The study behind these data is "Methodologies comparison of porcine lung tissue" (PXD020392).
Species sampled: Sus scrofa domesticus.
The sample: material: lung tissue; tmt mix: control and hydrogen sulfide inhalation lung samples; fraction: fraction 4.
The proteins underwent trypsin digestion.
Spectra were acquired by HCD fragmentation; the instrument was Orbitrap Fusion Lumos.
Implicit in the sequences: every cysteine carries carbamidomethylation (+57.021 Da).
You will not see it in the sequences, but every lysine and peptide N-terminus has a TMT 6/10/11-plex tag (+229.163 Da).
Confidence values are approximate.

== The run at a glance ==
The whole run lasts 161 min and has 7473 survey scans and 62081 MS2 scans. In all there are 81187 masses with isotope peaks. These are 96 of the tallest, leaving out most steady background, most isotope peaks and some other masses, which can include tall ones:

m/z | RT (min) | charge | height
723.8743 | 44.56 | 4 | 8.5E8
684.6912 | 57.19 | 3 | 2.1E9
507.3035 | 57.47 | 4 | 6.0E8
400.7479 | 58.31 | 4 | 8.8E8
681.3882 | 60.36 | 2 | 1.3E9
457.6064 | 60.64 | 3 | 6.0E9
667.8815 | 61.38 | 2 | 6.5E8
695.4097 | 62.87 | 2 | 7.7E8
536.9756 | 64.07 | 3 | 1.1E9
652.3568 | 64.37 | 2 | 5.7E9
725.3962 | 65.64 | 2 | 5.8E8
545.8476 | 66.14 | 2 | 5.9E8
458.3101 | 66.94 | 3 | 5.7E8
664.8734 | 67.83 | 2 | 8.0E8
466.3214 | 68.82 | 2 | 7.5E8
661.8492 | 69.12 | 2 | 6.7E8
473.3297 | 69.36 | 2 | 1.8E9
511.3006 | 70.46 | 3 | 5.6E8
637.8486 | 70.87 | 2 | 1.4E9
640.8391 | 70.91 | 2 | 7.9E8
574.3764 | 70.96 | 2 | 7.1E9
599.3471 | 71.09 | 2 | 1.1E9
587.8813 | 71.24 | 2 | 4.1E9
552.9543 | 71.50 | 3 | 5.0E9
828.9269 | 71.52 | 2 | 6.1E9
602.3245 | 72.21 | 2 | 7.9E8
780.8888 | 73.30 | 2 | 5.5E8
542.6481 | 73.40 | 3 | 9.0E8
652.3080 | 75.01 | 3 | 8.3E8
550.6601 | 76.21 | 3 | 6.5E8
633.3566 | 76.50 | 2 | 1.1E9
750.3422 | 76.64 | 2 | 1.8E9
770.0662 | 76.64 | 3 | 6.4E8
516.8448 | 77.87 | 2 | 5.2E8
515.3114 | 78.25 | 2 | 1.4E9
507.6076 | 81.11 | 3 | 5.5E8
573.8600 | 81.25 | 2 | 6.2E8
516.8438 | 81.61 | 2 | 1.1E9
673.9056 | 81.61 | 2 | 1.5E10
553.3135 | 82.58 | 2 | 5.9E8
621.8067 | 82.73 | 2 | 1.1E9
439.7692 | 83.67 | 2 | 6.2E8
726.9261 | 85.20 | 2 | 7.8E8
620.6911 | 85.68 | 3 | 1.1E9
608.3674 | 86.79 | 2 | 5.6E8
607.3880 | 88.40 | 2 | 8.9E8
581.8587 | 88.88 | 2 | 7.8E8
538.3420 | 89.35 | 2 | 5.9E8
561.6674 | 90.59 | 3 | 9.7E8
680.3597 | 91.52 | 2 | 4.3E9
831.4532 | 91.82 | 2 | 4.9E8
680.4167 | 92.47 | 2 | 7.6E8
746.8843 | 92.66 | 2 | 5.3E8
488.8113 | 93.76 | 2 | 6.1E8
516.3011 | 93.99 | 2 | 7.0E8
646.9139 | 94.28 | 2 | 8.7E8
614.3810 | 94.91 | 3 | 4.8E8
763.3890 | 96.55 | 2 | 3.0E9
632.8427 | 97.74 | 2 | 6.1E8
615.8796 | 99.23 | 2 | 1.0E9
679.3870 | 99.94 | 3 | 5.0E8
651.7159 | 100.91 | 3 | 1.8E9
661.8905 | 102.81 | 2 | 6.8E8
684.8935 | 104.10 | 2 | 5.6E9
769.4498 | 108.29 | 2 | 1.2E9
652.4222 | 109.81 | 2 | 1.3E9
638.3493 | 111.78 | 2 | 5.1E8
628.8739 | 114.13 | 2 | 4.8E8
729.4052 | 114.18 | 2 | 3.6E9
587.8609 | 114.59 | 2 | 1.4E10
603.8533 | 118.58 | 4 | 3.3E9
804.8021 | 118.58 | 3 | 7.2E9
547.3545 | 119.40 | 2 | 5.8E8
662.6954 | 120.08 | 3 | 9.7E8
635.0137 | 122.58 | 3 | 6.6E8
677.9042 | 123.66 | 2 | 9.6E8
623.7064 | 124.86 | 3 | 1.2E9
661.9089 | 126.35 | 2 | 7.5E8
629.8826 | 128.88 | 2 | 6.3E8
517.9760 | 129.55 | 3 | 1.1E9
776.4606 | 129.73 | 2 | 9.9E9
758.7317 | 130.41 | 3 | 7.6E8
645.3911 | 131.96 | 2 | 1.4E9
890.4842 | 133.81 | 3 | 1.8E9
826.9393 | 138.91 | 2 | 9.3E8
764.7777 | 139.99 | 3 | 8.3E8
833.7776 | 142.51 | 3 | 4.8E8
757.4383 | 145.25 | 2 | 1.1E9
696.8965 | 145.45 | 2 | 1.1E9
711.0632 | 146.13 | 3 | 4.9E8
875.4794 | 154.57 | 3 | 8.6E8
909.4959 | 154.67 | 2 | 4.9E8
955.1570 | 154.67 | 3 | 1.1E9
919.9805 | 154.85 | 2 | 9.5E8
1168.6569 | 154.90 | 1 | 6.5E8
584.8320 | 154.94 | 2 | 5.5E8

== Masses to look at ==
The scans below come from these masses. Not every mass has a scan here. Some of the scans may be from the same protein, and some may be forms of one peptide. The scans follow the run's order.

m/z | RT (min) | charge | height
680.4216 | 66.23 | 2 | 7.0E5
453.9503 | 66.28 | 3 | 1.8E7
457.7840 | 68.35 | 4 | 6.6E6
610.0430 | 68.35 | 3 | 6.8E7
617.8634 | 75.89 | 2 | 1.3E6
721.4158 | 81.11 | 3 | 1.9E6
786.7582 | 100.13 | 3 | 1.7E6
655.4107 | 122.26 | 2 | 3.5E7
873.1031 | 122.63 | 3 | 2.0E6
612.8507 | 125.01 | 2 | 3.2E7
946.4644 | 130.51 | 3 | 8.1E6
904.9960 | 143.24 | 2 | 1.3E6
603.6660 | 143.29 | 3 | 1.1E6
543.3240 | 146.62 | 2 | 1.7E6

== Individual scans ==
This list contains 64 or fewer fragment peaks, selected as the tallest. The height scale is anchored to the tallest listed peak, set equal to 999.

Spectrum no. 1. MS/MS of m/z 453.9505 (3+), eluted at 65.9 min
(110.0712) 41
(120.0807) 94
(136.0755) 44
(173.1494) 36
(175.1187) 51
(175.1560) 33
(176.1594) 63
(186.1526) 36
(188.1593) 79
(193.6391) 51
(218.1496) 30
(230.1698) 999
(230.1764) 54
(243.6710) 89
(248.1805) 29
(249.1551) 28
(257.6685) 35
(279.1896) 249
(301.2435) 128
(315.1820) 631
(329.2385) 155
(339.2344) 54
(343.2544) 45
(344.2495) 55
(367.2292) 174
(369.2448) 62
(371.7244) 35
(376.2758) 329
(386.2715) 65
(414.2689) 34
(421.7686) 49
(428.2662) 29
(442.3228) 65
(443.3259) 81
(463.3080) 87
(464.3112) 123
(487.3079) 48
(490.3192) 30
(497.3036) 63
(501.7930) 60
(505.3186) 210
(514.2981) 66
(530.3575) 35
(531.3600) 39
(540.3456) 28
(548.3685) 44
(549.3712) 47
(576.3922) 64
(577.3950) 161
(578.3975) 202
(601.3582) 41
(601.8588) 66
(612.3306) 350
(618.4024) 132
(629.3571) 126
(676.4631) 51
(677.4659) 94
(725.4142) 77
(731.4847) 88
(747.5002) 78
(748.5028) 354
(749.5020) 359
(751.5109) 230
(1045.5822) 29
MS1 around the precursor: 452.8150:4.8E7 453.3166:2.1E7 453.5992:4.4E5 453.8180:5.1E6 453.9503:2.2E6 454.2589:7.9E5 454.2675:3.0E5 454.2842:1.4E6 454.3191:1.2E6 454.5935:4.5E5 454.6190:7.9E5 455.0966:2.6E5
Candidate peptides:
1) RQDILEK	0.99
Assigned peaks:
(110.0712) 41 [unknown]
(120.0807) 94 [unknown]
(136.0755) 44 [unknown]
(173.1494) 36 [unknown]
(175.1187) 51 [unknown]
(175.1560) 33 [unknown]
(176.1594) 63 [unknown]
(186.1526) 36 [unknown]
(188.1593) 79 [unknown]
(193.6391) 51 [b1++]
(218.1496) 30 [unknown]
(230.1698) 999 [cleaved tag]
(230.1764) 54 [unknown]
(243.6710) 89 [unknown]
(248.1805) 29 [unknown]
(249.1551) 28 [b2-NH3++]
(257.6685) 35 [b2++]
(279.1896) 249 [unknown]
(301.2435) 128 [unknown]
(315.1820) 631 [b3++]
(329.2385) 155 [unknown]
(339.2344) 54 [unknown]
(343.2544) 45 [unknown]
(344.2495) 55 [unknown]
(367.2292) 174 [unknown]
(369.2448) 62 [unknown]
(371.7244) 35 [b4++]
(376.2758) 329 [y1]
(386.2715) 65 [b1]
(414.2689) 34 [unknown]
(421.7686) 49 [unknown]
(428.2662) 29 [b5++]
(442.3228) 65 [unknown]
(443.3259) 81 [unknown]
(463.3080) 87 [unknown]
(464.3112) 123 [unknown]
(487.3079) 48 [y2-H2O]
(490.3192) 30 [unknown]
(497.3036) 63 [b2-NH3]
(501.7930) 60 [unknown]
(505.3186) 210 [y2]
(514.2981) 66 [unknown]
(530.3575) 35 [unknown]
(531.3600) 39 [unknown]
(540.3456) 28 [unknown]
(548.3685) 44 [unknown]
(549.3712) 47 [unknown]
(576.3922) 64 [unknown]
(577.3950) 161 [unknown]
(578.3975) 202 [unknown]
(601.3582) 41 [a3]
(601.8588) 66 [unknown]
(612.3306) 350 [b3-NH3]
(618.4024) 132 [y3]
(629.3571) 126 [b3]
(676.4631) 51 [unknown]
(677.4659) 94 [unknown]
(725.4142) 77 [b4-NH3]
(731.4847) 88 [y4]
(747.5002) 78 [unknown]
(748.5028) 354 [unknown]
(749.5020) 359 [unknown]
(751.5109) 230 [unknown]
(1045.5822) 29 [unknown]

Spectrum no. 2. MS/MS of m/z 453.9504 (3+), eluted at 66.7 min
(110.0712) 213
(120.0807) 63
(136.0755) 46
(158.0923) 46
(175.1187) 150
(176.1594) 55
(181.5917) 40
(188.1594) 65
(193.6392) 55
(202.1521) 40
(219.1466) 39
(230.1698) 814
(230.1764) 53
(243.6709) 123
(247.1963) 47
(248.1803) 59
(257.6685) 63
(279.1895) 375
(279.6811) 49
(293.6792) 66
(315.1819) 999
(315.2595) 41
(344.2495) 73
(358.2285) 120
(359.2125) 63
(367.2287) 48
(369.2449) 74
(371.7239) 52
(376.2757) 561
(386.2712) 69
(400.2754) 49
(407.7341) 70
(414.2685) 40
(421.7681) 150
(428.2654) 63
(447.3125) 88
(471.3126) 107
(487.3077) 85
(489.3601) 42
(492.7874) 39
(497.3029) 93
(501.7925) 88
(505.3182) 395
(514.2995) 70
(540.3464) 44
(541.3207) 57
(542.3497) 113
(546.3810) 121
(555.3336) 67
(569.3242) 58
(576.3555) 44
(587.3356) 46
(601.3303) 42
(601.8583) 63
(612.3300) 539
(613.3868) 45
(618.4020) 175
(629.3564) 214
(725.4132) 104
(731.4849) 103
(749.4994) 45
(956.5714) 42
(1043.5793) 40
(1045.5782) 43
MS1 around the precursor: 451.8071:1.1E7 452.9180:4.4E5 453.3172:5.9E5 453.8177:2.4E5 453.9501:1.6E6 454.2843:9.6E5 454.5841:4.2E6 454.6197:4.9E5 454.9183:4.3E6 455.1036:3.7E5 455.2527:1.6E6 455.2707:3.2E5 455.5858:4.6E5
Same precursor as scan 1. Recurring here: scan 1's b3, b3++, b4++, b5++, y1, y2, y3 and y4.
Candidate peptides:
1) RQDILEK	0.99
Assigned peaks:
(110.0712) 213 [unknown]
(120.0807) 63 [unknown]
(136.0755) 46 [unknown]
(158.0923) 46 [unknown]
(175.1187) 150 [unknown]
(176.1594) 55 [unknown]
(181.5917) 40 [unknown]
(188.1594) 65 [unknown]
(193.6392) 55 [b1++]
(202.1521) 40 [unknown]
(219.1466) 39 [unknown]
(230.1698) 814 [cleaved tag]
(230.1764) 53 [unknown]
(243.6709) 123 [unknown]
(247.1963) 47 [unknown]
(248.1803) 59 [unknown]
(257.6685) 63 [b2++]
(279.1895) 375 [unknown]
(279.6811) 49 [unknown]
(293.6792) 66 [unknown]
(315.1819) 999 [b3++]
(315.2595) 41 [unknown]
(344.2495) 73 [unknown]
(358.2285) 120 [unknown]
(359.2125) 63 [unknown]
(367.2287) 48 [unknown]
(369.2449) 74 [unknown]
(371.7239) 52 [b4++]
(376.2757) 561 [y1]
(386.2712) 69 [b1]
(400.2754) 49 [unknown]
(407.7341) 70 [unknown]
(414.2685) 40 [unknown]
(421.7681) 150 [unknown]
(428.2654) 63 [b5++]
(447.3125) 88 [unknown]
(471.3126) 107 [unknown]
(487.3077) 85 [y2-H2O]
(489.3601) 42 [unknown]
(492.7874) 39 [b6++]
(497.3029) 93 [b2-NH3]
(501.7925) 88 [unknown]
(505.3182) 395 [y2]
(514.2995) 70 [unknown]
(540.3464) 44 [unknown]
(541.3207) 57 [unknown]
(542.3497) 113 [unknown]
(546.3810) 121 [unknown]
(555.3336) 67 [unknown]
(569.3242) 58 [unknown]
(576.3555) 44 [unknown]
(587.3356) 46 [unknown]
(601.3303) 42 [unknown]
(601.8583) 63 [unknown]
(612.3300) 539 [b3-NH3]
(613.3868) 45 [unknown]
(618.4020) 175 [y3]
(629.3564) 214 [b3]
(725.4132) 104 [b4-NH3]
(731.4849) 103 [y4]
(749.4994) 45 [unknown]
(956.5714) 42 [unknown]
(1043.5793) 40 [unknown]
(1045.5782) 43 [unknown]

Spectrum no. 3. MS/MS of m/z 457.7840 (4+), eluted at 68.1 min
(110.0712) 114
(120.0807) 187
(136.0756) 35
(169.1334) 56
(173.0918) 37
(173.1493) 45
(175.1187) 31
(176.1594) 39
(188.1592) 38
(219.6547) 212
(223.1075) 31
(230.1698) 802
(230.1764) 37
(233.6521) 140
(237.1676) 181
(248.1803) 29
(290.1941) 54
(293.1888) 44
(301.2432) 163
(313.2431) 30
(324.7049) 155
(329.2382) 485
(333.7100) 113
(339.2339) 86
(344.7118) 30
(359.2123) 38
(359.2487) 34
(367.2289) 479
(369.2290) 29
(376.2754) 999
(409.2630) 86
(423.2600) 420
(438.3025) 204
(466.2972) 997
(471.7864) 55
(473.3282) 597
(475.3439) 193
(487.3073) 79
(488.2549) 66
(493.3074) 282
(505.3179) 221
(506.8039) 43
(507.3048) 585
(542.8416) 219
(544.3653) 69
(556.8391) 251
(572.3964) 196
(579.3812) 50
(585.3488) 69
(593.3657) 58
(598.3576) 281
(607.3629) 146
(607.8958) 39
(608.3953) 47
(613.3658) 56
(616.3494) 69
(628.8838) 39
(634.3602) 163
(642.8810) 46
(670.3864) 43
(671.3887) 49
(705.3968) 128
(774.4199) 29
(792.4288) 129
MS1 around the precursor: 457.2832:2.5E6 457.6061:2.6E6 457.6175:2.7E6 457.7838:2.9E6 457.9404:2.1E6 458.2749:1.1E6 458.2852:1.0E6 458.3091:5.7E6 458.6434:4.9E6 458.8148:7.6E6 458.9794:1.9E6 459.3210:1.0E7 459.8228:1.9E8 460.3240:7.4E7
Candidate peptides:
1) EEKPAVTAAPK	0.99
Assigned peaks:
(110.0712) 114 [unknown]
(120.0807) 187 [unknown]
(136.0756) 35 [unknown]
(169.1334) 56 [unknown]
(173.0918) 37 [unknown]
(173.1493) 45 [unknown]
(175.1187) 31 [unknown]
(176.1594) 39 [unknown]
(188.1592) 38 [unknown]
(219.6547) 212 [unknown]
(223.1075) 31 [unknown]
(230.1698) 802 [cleaved tag]
(230.1764) 37 [unknown]
(233.6521) 140 [unknown]
(237.1676) 181 [y2++]
(248.1803) 29 [unknown]
(290.1941) 54 [unknown]
(293.1888) 44 [unknown]
(301.2432) 163 [unknown]
(313.2431) 30 [unknown]
(324.7049) 155 [unknown]
(329.2382) 485 [unknown]
(333.7100) 113 [unknown]
(339.2339) 86 [unknown]
(344.7118) 30 [unknown]
(359.2123) 38 [b1]
(359.2487) 34 [y1-NH3]
(367.2289) 479 [unknown]
(369.2290) 29 [unknown]
(376.2754) 999 [y1]
(409.2630) 86 [unknown]
(423.2600) 420 [b3++]
(438.3025) 204 [unknown]
(466.2972) 997 [unknown]
(471.7864) 55 [b4++]
(473.3282) 597 [y2]
(475.3439) 193 [unknown]
(487.3073) 79 [unknown]
(488.2549) 66 [b2]
(493.3074) 282 [unknown]
(505.3179) 221 [unknown]
(506.8039) 43 [unknown]
(507.3048) 585 [b5++]
(542.8416) 219 [unknown]
(544.3653) 69 [y3]
(556.8391) 251 [b6++]
(572.3964) 196 [unknown]
(579.3812) 50 [unknown]
(585.3488) 69 [unknown]
(593.3657) 58 [unknown]
(598.3576) 281 [b7-H2O++]
(607.3629) 146 [b7++]
(607.8958) 39 [unknown]
(608.3953) 47 [unknown]
(613.3658) 56 [unknown]
(616.3494) 69 [unknown]
(628.8838) 39 [unknown]
(634.3602) 163 [unknown]
(642.8810) 46 [b8++]
(670.3864) 43 [unknown]
(671.3887) 49 [unknown]
(705.3968) 128 [unknown]
(774.4199) 29 [unknown]
(792.4288) 129 [unknown]
Likely also present: VHLSAEEK (3+), giving b2 466.2972, y2 505.3179, b3 579.3812, y3 634.3602, y4 705.3968, y5 792.4288

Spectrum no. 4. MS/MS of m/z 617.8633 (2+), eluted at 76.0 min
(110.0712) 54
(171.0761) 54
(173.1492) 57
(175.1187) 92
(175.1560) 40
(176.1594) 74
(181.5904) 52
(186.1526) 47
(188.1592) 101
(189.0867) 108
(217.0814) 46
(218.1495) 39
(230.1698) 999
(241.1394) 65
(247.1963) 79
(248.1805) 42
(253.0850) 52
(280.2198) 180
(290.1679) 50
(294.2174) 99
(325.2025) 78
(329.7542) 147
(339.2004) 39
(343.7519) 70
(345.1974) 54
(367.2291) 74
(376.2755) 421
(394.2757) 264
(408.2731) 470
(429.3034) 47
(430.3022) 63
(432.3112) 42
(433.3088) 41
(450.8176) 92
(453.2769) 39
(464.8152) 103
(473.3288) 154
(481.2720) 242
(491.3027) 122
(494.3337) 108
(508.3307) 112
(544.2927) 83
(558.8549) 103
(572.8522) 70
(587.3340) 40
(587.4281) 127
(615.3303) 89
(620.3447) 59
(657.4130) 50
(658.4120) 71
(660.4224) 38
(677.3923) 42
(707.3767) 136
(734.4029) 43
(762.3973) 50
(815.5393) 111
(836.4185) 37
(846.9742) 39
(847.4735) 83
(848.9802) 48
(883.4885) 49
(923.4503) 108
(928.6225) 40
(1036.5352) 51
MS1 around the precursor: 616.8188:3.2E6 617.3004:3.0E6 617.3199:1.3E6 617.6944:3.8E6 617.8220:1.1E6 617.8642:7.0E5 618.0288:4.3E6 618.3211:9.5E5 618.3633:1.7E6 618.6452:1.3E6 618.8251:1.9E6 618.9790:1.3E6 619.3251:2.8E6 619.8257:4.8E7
Candidate peptides:
1) DAQAFPK	0.90
Assigned peaks:
(110.0712) 54 [unknown]
(171.0761) 54 [unknown]
(173.1492) 57 [unknown]
(175.1187) 92 [unknown]
(175.1560) 40 [unknown]
(176.1594) 74 [unknown]
(181.5904) 52 [unknown]
(186.1526) 47 [unknown]
(188.1592) 101 [unknown]
(189.0867) 108 [unknown]
(217.0814) 46 [unknown]
(218.1495) 39 [unknown]
(230.1698) 999 [cleaved tag]
(241.1394) 65 [unknown]
(247.1963) 79 [unknown]
(248.1805) 42 [unknown]
(253.0850) 52 [unknown]
(280.2198) 180 [unknown]
(290.1679) 50 [unknown]
(294.2174) 99 [unknown]
(325.2025) 78 [unknown]
(329.7542) 147 [unknown]
(339.2004) 39 [unknown]
(343.7519) 70 [unknown]
(345.1974) 54 [b1]
(367.2291) 74 [unknown]
(376.2755) 421 [y1]
(394.2757) 264 [unknown]
(408.2731) 470 [unknown]
(429.3034) 47 [unknown]
(430.3022) 63 [unknown]
(432.3112) 42 [unknown]
(433.3088) 41 [unknown]
(450.8176) 92 [unknown]
(453.2769) 39 [unknown]
(464.8152) 103 [unknown]
(473.3288) 154 [y2]
(481.2720) 242 [unknown]
(491.3027) 122 [unknown]
(494.3337) 108 [unknown]
(508.3307) 112 [unknown]
(544.2927) 83 [b3]
(558.8549) 103 [unknown]
(572.8522) 70 [unknown]
(587.3340) 40 [a4]
(587.4281) 127 [unknown]
(615.3303) 89 [b4]
(620.3447) 59 [unknown]
(657.4130) 50 [unknown]
(658.4120) 71 [unknown]
(660.4224) 38 [unknown]
(677.3923) 42 [unknown]
(707.3767) 136 [unknown]
(734.4029) 43 [a5]
(762.3973) 50 [b5]
(815.5393) 111 [unknown]
(836.4185) 37 [unknown]
(846.9742) 39 [unknown]
(847.4735) 83 [unknown]
(848.9802) 48 [unknown]
(883.4885) 49 [unknown]
(923.4503) 108 [unknown]
(928.6225) 40 [unknown]
(1036.5352) 51 [unknown]

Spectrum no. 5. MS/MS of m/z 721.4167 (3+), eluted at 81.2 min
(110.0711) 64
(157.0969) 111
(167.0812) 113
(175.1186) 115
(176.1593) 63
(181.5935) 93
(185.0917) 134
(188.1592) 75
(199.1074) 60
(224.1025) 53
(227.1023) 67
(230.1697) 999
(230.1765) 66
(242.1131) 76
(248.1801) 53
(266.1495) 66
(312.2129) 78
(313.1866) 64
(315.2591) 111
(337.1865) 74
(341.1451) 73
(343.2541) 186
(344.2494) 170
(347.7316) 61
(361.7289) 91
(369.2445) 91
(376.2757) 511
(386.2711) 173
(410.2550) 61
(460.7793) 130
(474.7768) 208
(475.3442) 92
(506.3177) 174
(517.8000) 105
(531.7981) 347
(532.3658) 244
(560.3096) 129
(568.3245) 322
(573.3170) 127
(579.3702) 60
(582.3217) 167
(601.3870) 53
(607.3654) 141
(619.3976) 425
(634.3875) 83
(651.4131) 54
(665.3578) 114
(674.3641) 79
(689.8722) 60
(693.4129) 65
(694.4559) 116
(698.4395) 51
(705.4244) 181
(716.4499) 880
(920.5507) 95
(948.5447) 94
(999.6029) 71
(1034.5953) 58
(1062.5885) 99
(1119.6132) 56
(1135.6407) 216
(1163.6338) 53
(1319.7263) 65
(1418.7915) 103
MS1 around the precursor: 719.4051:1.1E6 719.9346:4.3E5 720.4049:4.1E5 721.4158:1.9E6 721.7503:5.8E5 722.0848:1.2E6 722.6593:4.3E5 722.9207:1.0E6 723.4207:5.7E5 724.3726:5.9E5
Candidate peptides:
1) RPPAAPENTPSVPSGVK	0.99
Assigned peaks:
(110.0711) 64 [unknown]
(157.0969) 111 [int. GV]
(167.0812) 113 [int. PS-H2O]
(175.1186) 115 [unknown]
(176.1593) 63 [unknown]
(181.5935) 93 [unknown]
(185.0917) 134 [int. PS]
(188.1592) 75 [unknown]
(199.1074) 60 [int. TP]
(224.1025) 53 [int. PSG-H2O]
(227.1023) 67 [int. PE]
(230.1697) 999 [cleaved tag]
(230.1765) 66 [unknown]
(242.1131) 76 [int. PSG]
(248.1801) 53 [unknown]
(266.1495) 66 [int. PPA]
(312.2129) 78 [unknown]
(313.1866) 64 [unknown]
(315.2591) 111 [unknown]
(337.1865) 74 [int. PPAA]
(341.1451) 73 [int. PEN]
(343.2541) 186 [unknown]
(344.2494) 170 [unknown]
(347.7316) 61 [unknown]
(361.7289) 91 [b5++]
(369.2445) 91 [unknown]
(376.2757) 511 [y1]
(386.2711) 173 [b1]
(410.2550) 61 [b6++]
(460.7793) 130 [unknown]
(474.7768) 208 [b7++]
(475.3442) 92 [y2]
(506.3177) 174 [unknown]
(517.8000) 105 [unknown]
(531.7981) 347 [b8++]
(532.3658) 244 [y3]
(560.3096) 129 [unknown]
(568.3245) 322 [unknown]
(573.3170) 127 [b9-H2O++]
(579.3702) 60 [unknown]
(582.3217) 167 [b9++]
(601.3870) 53 [y4-H2O]
(607.3654) 141 [unknown]
(619.3976) 425 [y4]
(634.3875) 83 [b4-NH3]
(651.4131) 54 [b4]
(665.3578) 114 [b11-H2O++]
(674.3641) 79 [b11++]
(689.8722) 60 [unknown]
(693.4129) 65 [unknown]
(694.4559) 116 [unknown]
(698.4395) 51 [y5-H2O]
(705.4244) 181 [b5-NH3]
(716.4499) 880 [y5]
(920.5507) 95 [a7]
(948.5447) 94 [b7]
(999.6029) 71 [y8]
(1034.5953) 58 [a8]
(1062.5885) 99 [b8]
(1119.6132) 56 [unknown]
(1135.6407) 216 [a9]
(1163.6338) 53 [b9]
(1319.7263) 65 [unknown]
(1418.7915) 103 [unknown]

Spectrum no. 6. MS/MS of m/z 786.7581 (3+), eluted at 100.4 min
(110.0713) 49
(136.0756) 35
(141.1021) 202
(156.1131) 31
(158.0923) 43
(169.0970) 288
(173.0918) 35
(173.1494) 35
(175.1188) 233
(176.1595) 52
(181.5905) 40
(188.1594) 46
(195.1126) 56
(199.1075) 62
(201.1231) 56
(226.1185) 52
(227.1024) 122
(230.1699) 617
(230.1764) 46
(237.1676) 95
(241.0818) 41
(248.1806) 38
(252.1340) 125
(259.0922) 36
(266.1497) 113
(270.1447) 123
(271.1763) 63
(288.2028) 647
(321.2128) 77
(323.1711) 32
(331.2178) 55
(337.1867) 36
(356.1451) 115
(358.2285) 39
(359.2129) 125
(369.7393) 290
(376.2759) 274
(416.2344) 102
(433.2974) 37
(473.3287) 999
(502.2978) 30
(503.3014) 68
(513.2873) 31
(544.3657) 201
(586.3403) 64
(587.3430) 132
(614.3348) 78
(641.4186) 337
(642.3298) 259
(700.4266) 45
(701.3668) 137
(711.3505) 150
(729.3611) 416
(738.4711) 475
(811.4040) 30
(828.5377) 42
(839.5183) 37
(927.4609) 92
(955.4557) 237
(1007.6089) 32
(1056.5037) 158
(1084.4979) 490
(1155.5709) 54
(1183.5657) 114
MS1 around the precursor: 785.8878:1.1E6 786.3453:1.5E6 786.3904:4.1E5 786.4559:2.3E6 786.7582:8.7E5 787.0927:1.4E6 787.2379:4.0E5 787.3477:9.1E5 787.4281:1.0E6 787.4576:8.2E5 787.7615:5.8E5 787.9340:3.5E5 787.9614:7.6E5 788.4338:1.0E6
Candidate peptides:
1) EGPESPEEVPAPATPPAPK	0.99
Assigned peaks:
(110.0713) 49 [unknown]
(136.0756) 35 [unknown]
(141.1021) 202 [int. PA-CO]
(156.1131) 31 [unknown]
(158.0923) 43 [unknown]
(169.0970) 288 [int. PA]
(173.0918) 35 [int. AT]
(173.1494) 35 [unknown]
(175.1188) 233 [unknown]
(176.1595) 52 [unknown]
(181.5905) 40 [unknown]
(188.1594) 46 [unknown]
(195.1126) 56 [int. PP]
(199.1075) 62 [int. TP]
(201.1231) 56 [unknown]
(226.1185) 52 [unknown]
(227.1024) 122 [int. PE]
(230.1699) 617 [cleaved tag]
(230.1764) 46 [unknown]
(237.1676) 95 [y2++]
(241.0818) 41 [int. EE-H2O]
(248.1806) 38 [unknown]
(252.1340) 125 [int. PAT-H2O]
(259.0922) 36 [int. EE]
(266.1497) 113 [int. PAP]
(270.1447) 123 [int. PAT]
(271.1763) 63 [unknown]
(288.2028) 647 [unknown]
(321.2128) 77 [y4++]
(323.1711) 32 [unknown]
(331.2178) 55 [a1]
(337.1867) 36 [int. PAPA]
(356.1451) 115 [int. PEE]
(358.2285) 39 [unknown]
(359.2129) 125 [b1]
(369.7393) 290 [y5++]
(376.2759) 274 [y1]
(416.2344) 102 [b2]
(433.2974) 37 [unknown]
(473.3287) 999 [y2]
(502.2978) 30 [unknown]
(503.3014) 68 [unknown]
(513.2873) 31 [b3]
(544.3657) 201 [y3]
(586.3403) 64 [unknown]
(587.3430) 132 [unknown]
(614.3348) 78 [a4]
(641.4186) 337 [y4]
(642.3298) 259 [b4]
(700.4266) 45 [unknown]
(701.3668) 137 [a5]
(711.3505) 150 [b5-H2O]
(729.3611) 416 [b5]
(738.4711) 475 [y5]
(811.4040) 30 [unknown]
(828.5377) 42 [unknown]
(839.5183) 37 [y6]
(927.4609) 92 [a7]
(955.4557) 237 [b7]
(1007.6089) 32 [y8]
(1056.5037) 158 [a8]
(1084.4979) 490 [b8]
(1155.5709) 54 [a9]
(1183.5657) 114 [b9]

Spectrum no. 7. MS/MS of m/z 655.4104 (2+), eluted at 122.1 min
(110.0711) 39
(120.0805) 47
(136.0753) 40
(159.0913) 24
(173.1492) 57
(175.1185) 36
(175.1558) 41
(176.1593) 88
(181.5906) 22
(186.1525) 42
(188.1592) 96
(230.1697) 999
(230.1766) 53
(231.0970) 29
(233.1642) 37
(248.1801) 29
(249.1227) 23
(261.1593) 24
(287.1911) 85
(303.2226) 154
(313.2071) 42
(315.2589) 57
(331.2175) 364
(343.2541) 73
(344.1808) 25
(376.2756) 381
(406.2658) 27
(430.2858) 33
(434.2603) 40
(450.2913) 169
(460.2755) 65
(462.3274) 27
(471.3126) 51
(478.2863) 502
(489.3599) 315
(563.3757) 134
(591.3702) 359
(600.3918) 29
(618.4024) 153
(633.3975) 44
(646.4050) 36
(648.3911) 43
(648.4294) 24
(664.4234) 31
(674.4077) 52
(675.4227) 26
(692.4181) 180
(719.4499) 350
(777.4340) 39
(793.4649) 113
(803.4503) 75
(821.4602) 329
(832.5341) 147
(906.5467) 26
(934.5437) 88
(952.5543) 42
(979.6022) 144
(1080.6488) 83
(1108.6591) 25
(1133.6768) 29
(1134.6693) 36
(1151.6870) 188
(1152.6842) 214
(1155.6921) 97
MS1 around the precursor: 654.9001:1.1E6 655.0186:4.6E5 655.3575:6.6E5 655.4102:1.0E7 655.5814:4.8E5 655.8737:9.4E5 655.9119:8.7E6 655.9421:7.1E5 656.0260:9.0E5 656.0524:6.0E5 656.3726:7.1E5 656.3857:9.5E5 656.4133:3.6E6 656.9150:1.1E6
Candidate peptides:
1) TFITELK	0.75
2) TFLTELK	0.20
Assigned peaks (best match):
(110.0711) 39 [unknown]
(120.0805) 47 [F immonium]
(136.0753) 40 [unknown]
(159.0913) 24 [unknown]
(173.1492) 57 [unknown]
(175.1185) 36 [unknown]
(175.1558) 41 [unknown]
(176.1593) 88 [unknown]
(181.5906) 22 [unknown]
(186.1525) 42 [unknown]
(188.1592) 96 [unknown]
(230.1697) 999 [cleaved tag]
(230.1766) 53 [unknown]
(231.0970) 29 [int. TE]
(233.1642) 37 [int. FI-CO]
(248.1801) 29 [unknown]
(249.1227) 23 [unknown]
(261.1593) 24 [int. FI]
(287.1911) 85 [unknown]
(303.2226) 154 [a1]
(313.2071) 42 [unknown]
(315.2589) 57 [unknown]
(331.2175) 364 [b1]
(343.2541) 73 [unknown]
(344.1808) 25 [int. ITE]
(376.2756) 381 [y1]
(406.2658) 27 [unknown]
(430.2858) 33 [unknown]
(434.2603) 40 [unknown]
(450.2913) 169 [a2]
(460.2755) 65 [b2-H2O]
(462.3274) 27 [unknown]
(471.3126) 51 [unknown]
(478.2863) 502 [b2]
(489.3599) 315 [y2]
(563.3757) 134 [a3]
(591.3702) 359 [b3]
(600.3918) 29 [y3-H2O]
(618.4024) 153 [y3]
(633.3975) 44 [unknown]
(646.4050) 36 [parent-H2O++]
(648.3911) 43 [unknown]
(648.4294) 24 [unknown]
(664.4234) 31 [a4]
(674.4077) 52 [b4-H2O]
(675.4227) 26 [unknown]
(692.4181) 180 [b4]
(719.4499) 350 [y4]
(777.4340) 39 [unknown]
(793.4649) 113 [a5]
(803.4503) 75 [b5-H2O]
(821.4602) 329 [b5]
(832.5341) 147 [y5]
(906.5467) 26 [a6]
(934.5437) 88 [b6]
(952.5543) 42 [unknown]
(979.6022) 144 [y6]
(1080.6488) 83 [unknown]
(1108.6591) 25 [unknown]
(1133.6768) 29 [unknown]
(1134.6693) 36 [unknown]
(1151.6870) 188 [unknown]
(1152.6842) 214 [unknown]
(1155.6921) 97 [unknown]

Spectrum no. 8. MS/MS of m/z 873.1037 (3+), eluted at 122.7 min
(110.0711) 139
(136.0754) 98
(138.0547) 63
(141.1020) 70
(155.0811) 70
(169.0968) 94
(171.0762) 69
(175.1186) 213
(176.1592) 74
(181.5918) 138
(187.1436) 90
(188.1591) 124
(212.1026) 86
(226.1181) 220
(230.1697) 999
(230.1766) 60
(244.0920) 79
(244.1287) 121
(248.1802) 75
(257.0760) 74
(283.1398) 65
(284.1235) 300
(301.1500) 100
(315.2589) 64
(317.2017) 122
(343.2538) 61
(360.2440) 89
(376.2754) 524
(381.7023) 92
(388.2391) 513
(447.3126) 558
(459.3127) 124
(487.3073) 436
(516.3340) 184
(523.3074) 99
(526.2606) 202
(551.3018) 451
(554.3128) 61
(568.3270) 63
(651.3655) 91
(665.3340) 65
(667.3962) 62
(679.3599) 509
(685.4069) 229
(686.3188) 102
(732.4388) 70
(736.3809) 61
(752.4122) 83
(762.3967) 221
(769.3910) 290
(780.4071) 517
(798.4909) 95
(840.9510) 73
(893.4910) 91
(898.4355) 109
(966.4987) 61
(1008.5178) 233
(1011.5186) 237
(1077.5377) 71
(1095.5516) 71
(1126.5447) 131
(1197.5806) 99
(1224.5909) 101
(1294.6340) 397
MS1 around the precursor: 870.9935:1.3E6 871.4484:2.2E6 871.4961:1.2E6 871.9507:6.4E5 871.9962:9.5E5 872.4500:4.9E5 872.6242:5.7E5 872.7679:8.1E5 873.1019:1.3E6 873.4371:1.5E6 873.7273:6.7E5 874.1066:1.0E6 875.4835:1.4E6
Candidate peptides:
1) SAYQTIDSEVPADLESRPQGPQ	0.99
Assigned peaks:
(110.0711) 139 [unknown]
(136.0754) 98 [Y immonium]
(138.0547) 63 [unknown]
(141.1020) 70 [int. PA-CO]
(155.0811) 70 [int. GP]
(169.0968) 94 [int. PA]
(171.0762) 69 [unknown]
(175.1186) 213 [unknown]
(176.1592) 74 [unknown]
(181.5918) 138 [unknown]
(187.1436) 90 [unknown]
(188.1591) 124 [unknown]
(212.1026) 86 [unknown]
(226.1181) 220 [y2-H2O]
(230.1697) 999 [cleaved tag]
(230.1766) 60 [unknown]
(244.0920) 79 [unknown]
(244.1287) 121 [y2]
(248.1802) 75 [unknown]
(257.0760) 74 [unknown]
(283.1398) 65 [y3-H2O]
(284.1235) 300 [y3-NH3]
(301.1500) 100 [y3]
(315.2589) 64 [unknown]
(317.2017) 122 [b1]
(343.2538) 61 [unknown]
(360.2440) 89 [a2]
(376.2754) 524 [unknown]
(381.7023) 92 [unknown]
(388.2391) 513 [b2]
(447.3126) 558 [unknown]
(459.3127) 124 [unknown]
(487.3073) 436 [unknown]
(516.3340) 184 [unknown]
(523.3074) 99 [a3]
(526.2606) 202 [y5]
(551.3018) 451 [b3]
(554.3128) 61 [unknown]
(568.3270) 63 [unknown]
(651.3655) 91 [a4]
(665.3340) 65 [y6-NH3]
(667.3962) 62 [unknown]
(679.3599) 509 [b4]
(685.4069) 229 [unknown]
(686.3188) 102 [unknown]
(732.4388) 70 [unknown]
(736.3809) 61 [unknown]
(752.4122) 83 [a5]
(762.3967) 221 [b5-H2O]
(769.3910) 290 [y7]
(780.4071) 517 [b5]
(798.4909) 95 [unknown]
(840.9510) 73 [unknown]
(893.4910) 91 [b6]
(898.4355) 109 [y8]
(966.4987) 61 [unknown]
(1008.5178) 233 [b7]
(1011.5186) 237 [y9]
(1077.5377) 71 [b8-H2O]
(1095.5516) 71 [b8]
(1126.5447) 131 [y10]
(1197.5806) 99 [y11]
(1224.5909) 101 [b9]
(1294.6340) 397 [y12]

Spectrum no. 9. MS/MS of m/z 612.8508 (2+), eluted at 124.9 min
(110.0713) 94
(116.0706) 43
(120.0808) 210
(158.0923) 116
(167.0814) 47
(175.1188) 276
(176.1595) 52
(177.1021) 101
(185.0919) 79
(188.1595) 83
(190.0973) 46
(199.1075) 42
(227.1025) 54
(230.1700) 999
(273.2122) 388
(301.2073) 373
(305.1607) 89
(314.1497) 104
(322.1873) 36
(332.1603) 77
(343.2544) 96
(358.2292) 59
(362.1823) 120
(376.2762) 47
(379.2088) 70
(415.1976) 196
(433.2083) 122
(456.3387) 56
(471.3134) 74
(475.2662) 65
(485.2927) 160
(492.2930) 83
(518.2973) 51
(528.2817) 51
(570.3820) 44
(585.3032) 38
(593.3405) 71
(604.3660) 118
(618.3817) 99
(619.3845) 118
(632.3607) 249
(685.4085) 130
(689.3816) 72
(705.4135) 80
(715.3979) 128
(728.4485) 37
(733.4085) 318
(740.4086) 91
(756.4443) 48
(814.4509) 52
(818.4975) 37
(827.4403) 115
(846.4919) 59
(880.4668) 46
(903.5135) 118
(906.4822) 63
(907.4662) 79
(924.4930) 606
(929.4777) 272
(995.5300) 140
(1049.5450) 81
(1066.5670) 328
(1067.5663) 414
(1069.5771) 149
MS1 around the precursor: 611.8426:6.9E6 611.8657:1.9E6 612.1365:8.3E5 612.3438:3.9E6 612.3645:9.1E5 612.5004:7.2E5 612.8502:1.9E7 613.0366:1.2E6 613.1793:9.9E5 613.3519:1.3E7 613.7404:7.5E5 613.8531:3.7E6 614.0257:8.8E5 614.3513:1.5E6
Candidate peptides:
1) APSFTLGFR	0.99
Assigned peaks:
(110.0713) 94 [unknown]
(116.0706) 43 [unknown]
(120.0808) 210 [F immonium]
(158.0923) 116 [y1-NH3]
(167.0814) 47 [int. PS-H2O]
(175.1188) 276 [y1]
(176.1595) 52 [unknown]
(177.1021) 101 [unknown]
(185.0919) 79 [int. PS]
(188.1595) 83 [unknown]
(190.0973) 46 [unknown]
(199.1075) 42 [unknown]
(227.1025) 54 [unknown]
(230.1700) 999 [cleaved tag]
(273.2122) 388 [a1]
(301.2073) 373 [b1]
(305.1607) 89 [y2-NH3]
(314.1497) 104 [int. PSF-H2O]
(322.1873) 36 [y2]
(332.1603) 77 [int. PSF]
(343.2544) 96 [unknown]
(358.2292) 59 [unknown]
(362.1823) 120 [y3-NH3]
(376.2762) 47 [unknown]
(379.2088) 70 [y3]
(415.1976) 196 [unknown]
(433.2083) 122 [int. PSFT]
(456.3387) 56 [unknown]
(471.3134) 74 [unknown]
(475.2662) 65 [y4-NH3]
(485.2927) 160 [b3]
(492.2930) 83 [y4]
(518.2973) 51 [unknown]
(528.2817) 51 [unknown]
(570.3820) 44 [unknown]
(585.3032) 38 [unknown]
(593.3405) 71 [y5]
(604.3660) 118 [a4]
(618.3817) 99 [unknown]
(619.3845) 118 [unknown]
(632.3607) 249 [b4]
(685.4085) 130 [unknown]
(689.3816) 72 [unknown]
(705.4135) 80 [a5]
(715.3979) 128 [b5-H2O]
(728.4485) 37 [unknown]
(733.4085) 318 [b5]
(740.4086) 91 [y6]
(756.4443) 48 [unknown]
(814.4509) 52 [unknown]
(818.4975) 37 [a6]
(827.4403) 115 [y7]
(846.4919) 59 [b6]
(880.4668) 46 [unknown]
(903.5135) 118 [b7]
(906.4822) 63 [y8-H2O]
(907.4662) 79 [y8-NH3]
(924.4930) 606 [y8]
(929.4777) 272 [unknown]
(995.5300) 140 [unknown]
(1049.5450) 81 [unknown]
(1066.5670) 328 [unknown]
(1067.5663) 414 [unknown]
(1069.5771) 149 [unknown]

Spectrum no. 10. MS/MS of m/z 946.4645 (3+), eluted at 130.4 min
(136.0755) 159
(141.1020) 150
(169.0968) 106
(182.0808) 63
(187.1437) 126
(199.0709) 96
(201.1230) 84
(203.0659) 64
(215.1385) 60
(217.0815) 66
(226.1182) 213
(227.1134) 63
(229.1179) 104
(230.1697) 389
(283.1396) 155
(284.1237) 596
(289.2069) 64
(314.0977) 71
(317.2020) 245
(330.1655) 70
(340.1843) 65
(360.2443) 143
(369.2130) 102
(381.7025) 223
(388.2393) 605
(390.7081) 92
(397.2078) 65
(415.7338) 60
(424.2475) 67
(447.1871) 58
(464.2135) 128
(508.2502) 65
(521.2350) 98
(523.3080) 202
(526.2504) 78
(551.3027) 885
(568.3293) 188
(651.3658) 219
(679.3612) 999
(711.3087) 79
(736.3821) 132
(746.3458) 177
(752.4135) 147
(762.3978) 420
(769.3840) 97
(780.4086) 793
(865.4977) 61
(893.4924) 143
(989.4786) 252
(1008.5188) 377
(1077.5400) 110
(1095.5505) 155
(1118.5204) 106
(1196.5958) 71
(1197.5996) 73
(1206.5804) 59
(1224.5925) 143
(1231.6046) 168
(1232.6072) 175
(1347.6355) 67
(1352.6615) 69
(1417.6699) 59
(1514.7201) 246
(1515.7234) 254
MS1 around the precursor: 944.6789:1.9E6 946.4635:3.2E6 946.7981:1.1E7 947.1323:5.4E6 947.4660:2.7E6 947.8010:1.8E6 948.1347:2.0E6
Against scan 8, this peptide measures about 220.08 Da heavier. Shared peaks include that scan's b2, b3, b4, b5, b6, b7, b8 and b9. Shifted by that mass: that scan's y2 to 464.2135 (y4 here), y3 to 521.2350 (y5 here), y5 to 746.3458 (y7 here), y7 to 989.4786 (y9 here), y8 to 1118.5204 (y10 here).
Candidate peptides:
1) SAYQTIDSEVPADLESRPQGPQGY	0.99
Assigned peaks:
(136.0755) 159 [Y immonium]
(141.1020) 150 [int. PA-CO]
(169.0968) 106 [int. PA]
(182.0808) 63 [y1]
(187.1437) 126 [int. TI-CO]
(199.0709) 96 [int. SE-H2O]
(201.1230) 84 [int. ID-CO]
(203.0659) 64 [int. DS]
(215.1385) 60 [int. TI]
(217.0815) 66 [int. SE]
(226.1182) 213 [int. PQ]
(227.1134) 63 [unknown]
(229.1179) 104 [int. ID]
(230.1697) 389 [cleaved tag]
(283.1396) 155 [int. PQG]
(284.1237) 596 [int. PAD]
(289.2069) 64 [a1]
(314.0977) 71 [unknown]
(317.2020) 245 [b1]
(330.1655) 70 [int. TID]
(340.1843) 65 [unknown]
(360.2443) 143 [a2]
(369.2130) 102 [unknown]
(381.7025) 223 [unknown]
(388.2393) 605 [b2]
(390.7081) 92 [unknown]
(397.2078) 65 [int. EVPA]
(415.7338) 60 [unknown]
(424.2475) 67 [unknown]
(447.1871) 58 [y4-NH3]
(464.2135) 128 [y4]
(508.2502) 65 [int. PQGPQ]
(521.2350) 98 [y5]
(523.3080) 202 [a3]
(526.2504) 78 [int. PADLE]
(551.3027) 885 [b3]
(568.3293) 188 [unknown]
(651.3658) 219 [a4]
(679.3612) 999 [b4]
(711.3087) 79 [unknown]
(736.3821) 132 [unknown]
(746.3458) 177 [y7]
(752.4135) 147 [a5]
(762.3978) 420 [b5-H2O]
(769.3840) 97 [unknown]
(780.4086) 793 [b5]
(865.4977) 61 [a6]
(893.4924) 143 [b6]
(989.4786) 252 [y9]
(1008.5188) 377 [b7]
(1077.5400) 110 [b8-H2O]
(1095.5505) 155 [b8]
(1118.5204) 106 [y10]
(1196.5958) 71 [a9]
(1197.5996) 73 [a9 iso1]
(1206.5804) 59 [b9-H2O]
(1224.5925) 143 [b9]
(1231.6046) 168 [y11]
(1232.6072) 175 [y11 iso1]
(1347.6355) 67 [unknown]
(1352.6615) 69 [unknown]
(1417.6699) 59 [y13]
(1514.7201) 246 [y14]
(1515.7234) 254 [y14 iso1]

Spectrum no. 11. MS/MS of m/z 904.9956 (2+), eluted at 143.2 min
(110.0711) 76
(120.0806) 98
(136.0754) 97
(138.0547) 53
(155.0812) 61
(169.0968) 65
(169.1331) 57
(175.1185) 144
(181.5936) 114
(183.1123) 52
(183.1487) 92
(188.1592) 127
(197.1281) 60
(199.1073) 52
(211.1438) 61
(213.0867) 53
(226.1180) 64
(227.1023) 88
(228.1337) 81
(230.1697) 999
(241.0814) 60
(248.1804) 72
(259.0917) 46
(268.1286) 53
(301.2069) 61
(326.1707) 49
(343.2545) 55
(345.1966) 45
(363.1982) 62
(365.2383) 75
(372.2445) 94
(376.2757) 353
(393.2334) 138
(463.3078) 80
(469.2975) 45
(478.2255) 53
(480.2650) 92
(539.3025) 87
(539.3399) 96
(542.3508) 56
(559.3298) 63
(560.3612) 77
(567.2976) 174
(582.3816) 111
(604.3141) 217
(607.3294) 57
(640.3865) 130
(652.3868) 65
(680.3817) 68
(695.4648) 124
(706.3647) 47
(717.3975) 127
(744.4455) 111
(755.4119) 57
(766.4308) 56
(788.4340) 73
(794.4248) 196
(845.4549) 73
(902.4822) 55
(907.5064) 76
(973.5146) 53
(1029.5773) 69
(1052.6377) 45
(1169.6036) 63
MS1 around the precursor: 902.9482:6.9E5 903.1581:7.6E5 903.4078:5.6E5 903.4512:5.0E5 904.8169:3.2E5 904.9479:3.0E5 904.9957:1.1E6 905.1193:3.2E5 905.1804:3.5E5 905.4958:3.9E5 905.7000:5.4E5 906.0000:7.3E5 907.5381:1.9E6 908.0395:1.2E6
Candidate peptides:
1) YSSLNLFDTYK	0.99
Assigned peaks:
(110.0711) 76 [unknown]
(120.0806) 98 [F immonium]
(136.0754) 97 [Y immonium]
(138.0547) 53 [unknown]
(155.0812) 61 [unknown]
(169.0968) 65 [unknown]
(169.1331) 57 [unknown]
(175.1185) 144 [unknown]
(181.5936) 114 [unknown]
(183.1123) 52 [unknown]
(183.1487) 92 [unknown]
(188.1592) 127 [unknown]
(197.1281) 60 [unknown]
(199.1073) 52 [unknown]
(211.1438) 61 [unknown]
(213.0867) 53 [unknown]
(226.1180) 64 [unknown]
(227.1023) 88 [unknown]
(228.1337) 81 [unknown]
(230.1697) 999 [cleaved tag]
(241.0814) 60 [unknown]
(248.1804) 72 [unknown]
(259.0917) 46 [unknown]
(268.1286) 53 [unknown]
(301.2069) 61 [unknown]
(326.1707) 49 [unknown]
(343.2545) 55 [unknown]
(345.1966) 45 [unknown]
(363.1982) 62 [unknown]
(365.2383) 75 [a1]
(372.2445) 94 [unknown]
(376.2757) 353 [y1]
(393.2334) 138 [b1]
(463.3078) 80 [unknown]
(469.2975) 45 [unknown]
(478.2255) 53 [unknown]
(480.2650) 92 [b2]
(539.3025) 87 [a3]
(539.3399) 96 [y2]
(542.3508) 56 [unknown]
(559.3298) 63 [unknown]
(560.3612) 77 [unknown]
(567.2976) 174 [b3]
(582.3816) 111 [unknown]
(604.3141) 217 [unknown]
(607.3294) 57 [unknown]
(640.3865) 130 [y3]
(652.3868) 65 [a4]
(680.3817) 68 [b4]
(695.4648) 124 [unknown]
(706.3647) 47 [unknown]
(717.3975) 127 [unknown]
(744.4455) 111 [unknown]
(755.4119) 57 [y4]
(766.4308) 56 [a5]
(788.4340) 73 [unknown]
(794.4248) 196 [b5]
(845.4549) 73 [unknown]
(902.4822) 55 [y5]
(907.5064) 76 [b6]
(973.5146) 53 [unknown]
(1029.5773) 69 [unknown]
(1052.6377) 45 [unknown]
(1169.6036) 63 [b8]

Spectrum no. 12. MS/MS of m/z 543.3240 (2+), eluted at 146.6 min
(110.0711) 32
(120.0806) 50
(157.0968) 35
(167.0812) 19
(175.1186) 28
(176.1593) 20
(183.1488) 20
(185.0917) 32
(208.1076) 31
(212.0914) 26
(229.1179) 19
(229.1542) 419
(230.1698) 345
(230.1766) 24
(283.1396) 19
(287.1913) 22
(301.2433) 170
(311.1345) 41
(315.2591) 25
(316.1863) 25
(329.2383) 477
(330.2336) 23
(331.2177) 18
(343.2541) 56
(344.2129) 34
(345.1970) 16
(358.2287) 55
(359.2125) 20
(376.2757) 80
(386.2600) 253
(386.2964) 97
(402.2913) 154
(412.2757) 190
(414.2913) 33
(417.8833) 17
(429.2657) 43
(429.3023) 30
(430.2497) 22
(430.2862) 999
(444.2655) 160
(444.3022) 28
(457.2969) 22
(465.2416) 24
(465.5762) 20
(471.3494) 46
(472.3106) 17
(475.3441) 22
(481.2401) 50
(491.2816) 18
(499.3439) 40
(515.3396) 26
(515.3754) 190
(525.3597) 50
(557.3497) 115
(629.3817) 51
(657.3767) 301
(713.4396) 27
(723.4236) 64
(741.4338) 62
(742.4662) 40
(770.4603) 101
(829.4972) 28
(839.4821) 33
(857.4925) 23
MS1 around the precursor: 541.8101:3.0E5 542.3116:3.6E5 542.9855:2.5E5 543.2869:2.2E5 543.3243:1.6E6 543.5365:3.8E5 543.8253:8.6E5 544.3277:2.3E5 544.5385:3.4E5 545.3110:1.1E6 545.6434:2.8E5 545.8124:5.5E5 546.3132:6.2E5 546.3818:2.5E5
Candidate peptides:
1) GAADLLSPL	0.98
Assigned peaks:
(110.0711) 32 [unknown]
(120.0806) 50 [unknown]
(157.0968) 35 [unknown]
(167.0812) 19 [unknown]
(175.1186) 28 [unknown]
(176.1593) 20 [unknown]
(183.1488) 20 [unknown]
(185.0917) 32 [unknown]
(208.1076) 31 [unknown]
(212.0914) 26 [unknown]
(229.1179) 19 [unknown]
(229.1542) 419 [y2]
(230.1698) 345 [cleaved tag]
(230.1766) 24 [unknown]
(283.1396) 19 [unknown]
(287.1913) 22 [b1]
(301.2433) 170 [unknown]
(311.1345) 41 [unknown]
(315.2591) 25 [unknown]
(316.1863) 25 [y3]
(329.2383) 477 [unknown]
(330.2336) 23 [a2]
(331.2177) 18 [unknown]
(343.2541) 56 [unknown]
(344.2129) 34 [unknown]
(345.1970) 16 [unknown]
(358.2287) 55 [b2]
(359.2125) 20 [unknown]
(376.2757) 80 [unknown]
(386.2600) 253 [unknown]
(386.2964) 97 [unknown]
(402.2913) 154 [unknown]
(412.2757) 190 [unknown]
(414.2913) 33 [unknown]
(417.8833) 17 [unknown]
(429.2657) 43 [b3]
(429.3023) 30 [unknown]
(430.2497) 22 [unknown]
(430.2862) 999 [unknown]
(444.2655) 160 [unknown]
(444.3022) 28 [unknown]
(457.2969) 22 [unknown]
(465.2416) 24 [unknown]
(465.5762) 20 [unknown]
(471.3494) 46 [unknown]
(472.3106) 17 [unknown]
(475.3441) 22 [unknown]
(481.2401) 50 [unknown]
(491.2816) 18 [unknown]
(499.3439) 40 [unknown]
(515.3396) 26 [unknown]
(515.3754) 190 [unknown]
(525.3597) 50 [unknown]
(557.3497) 115 [unknown]
(629.3817) 51 [a5]
(657.3767) 301 [b5]
(713.4396) 27 [unknown]
(723.4236) 64 [unknown]
(741.4338) 62 [unknown]
(742.4662) 40 [a6]
(770.4603) 101 [b6]
(829.4972) 28 [a7]
(839.4821) 33 [b7-H2O]
(857.4925) 23 [b7]

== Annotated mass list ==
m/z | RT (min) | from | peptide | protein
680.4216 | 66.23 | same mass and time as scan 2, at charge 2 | RQDILEK | CYP7B1
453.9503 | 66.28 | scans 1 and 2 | RQDILEK | CYP7B1
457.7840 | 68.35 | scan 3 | EEKPAVTAAPK | CRYAB
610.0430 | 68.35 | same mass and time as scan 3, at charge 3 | EEKPAVTAAPK | CRYAB
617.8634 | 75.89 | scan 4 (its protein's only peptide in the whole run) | DAQAFPK | Pyridine nucleotide-disulfide oxidoreductase domain-containing protein 2 (A0A8D1FEQ8) (rests on one peptide)
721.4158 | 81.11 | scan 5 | RPPAAPENTPSVPSGVK | PRRC2A
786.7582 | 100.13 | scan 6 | EGPESPEEVPAPATPPAPK | PRRC2A
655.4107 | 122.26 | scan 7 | TFITELK (I or L uncertain) | CYP7B1
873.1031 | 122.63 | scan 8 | SAYQTIDSEVPADLESRPQGPQ | Angiotensin II receptor associated protein (A0A8D1EVH5)
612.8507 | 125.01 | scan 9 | APSFTLGFR | Major facilitator superfamily domain containing 10 (A0A8D0MWU5)
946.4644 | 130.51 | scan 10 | SAYQTIDSEVPADLESRPQGPQGY | Angiotensin II receptor associated protein (A0A8D1EVH5)
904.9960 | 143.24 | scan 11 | YSSLNLFDTYK | PRRC2A
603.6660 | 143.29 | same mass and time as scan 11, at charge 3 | YSSLNLFDTYK | PRRC2A
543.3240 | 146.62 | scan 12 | GAADLLSPL | Major facilitator superfamily domain containing 10 (A0A8D0MWU5)

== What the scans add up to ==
- Scans 1, 2 and 7: 2 peptides of 25/26-hydroxycholesterol 7alpha-hydroxylase (CYP7B1, A0A4X1V1S8). These scans cover residues 211-217 and 271-277 of its 510 residues.
- Scans 5, 6 and 11: 3 peptides of Proline rich coiled-coil 2A (PRRC2A, A0A8D1G0B4). These scans cover residues 17-27, 124-140 and 597-615 of its 2166 residues.
- Scans 8 and 10: 2 peptides of Angiotensin II receptor associated protein (A0A8D1EVH5). These scans cover residues 254-277 of its 277 residues.
- Scans 9 and 12: 2 peptides of Major facilitator superfamily domain containing 10 (A0A8D0MWU5). These scans cover residues 233-250 of its 559 residues.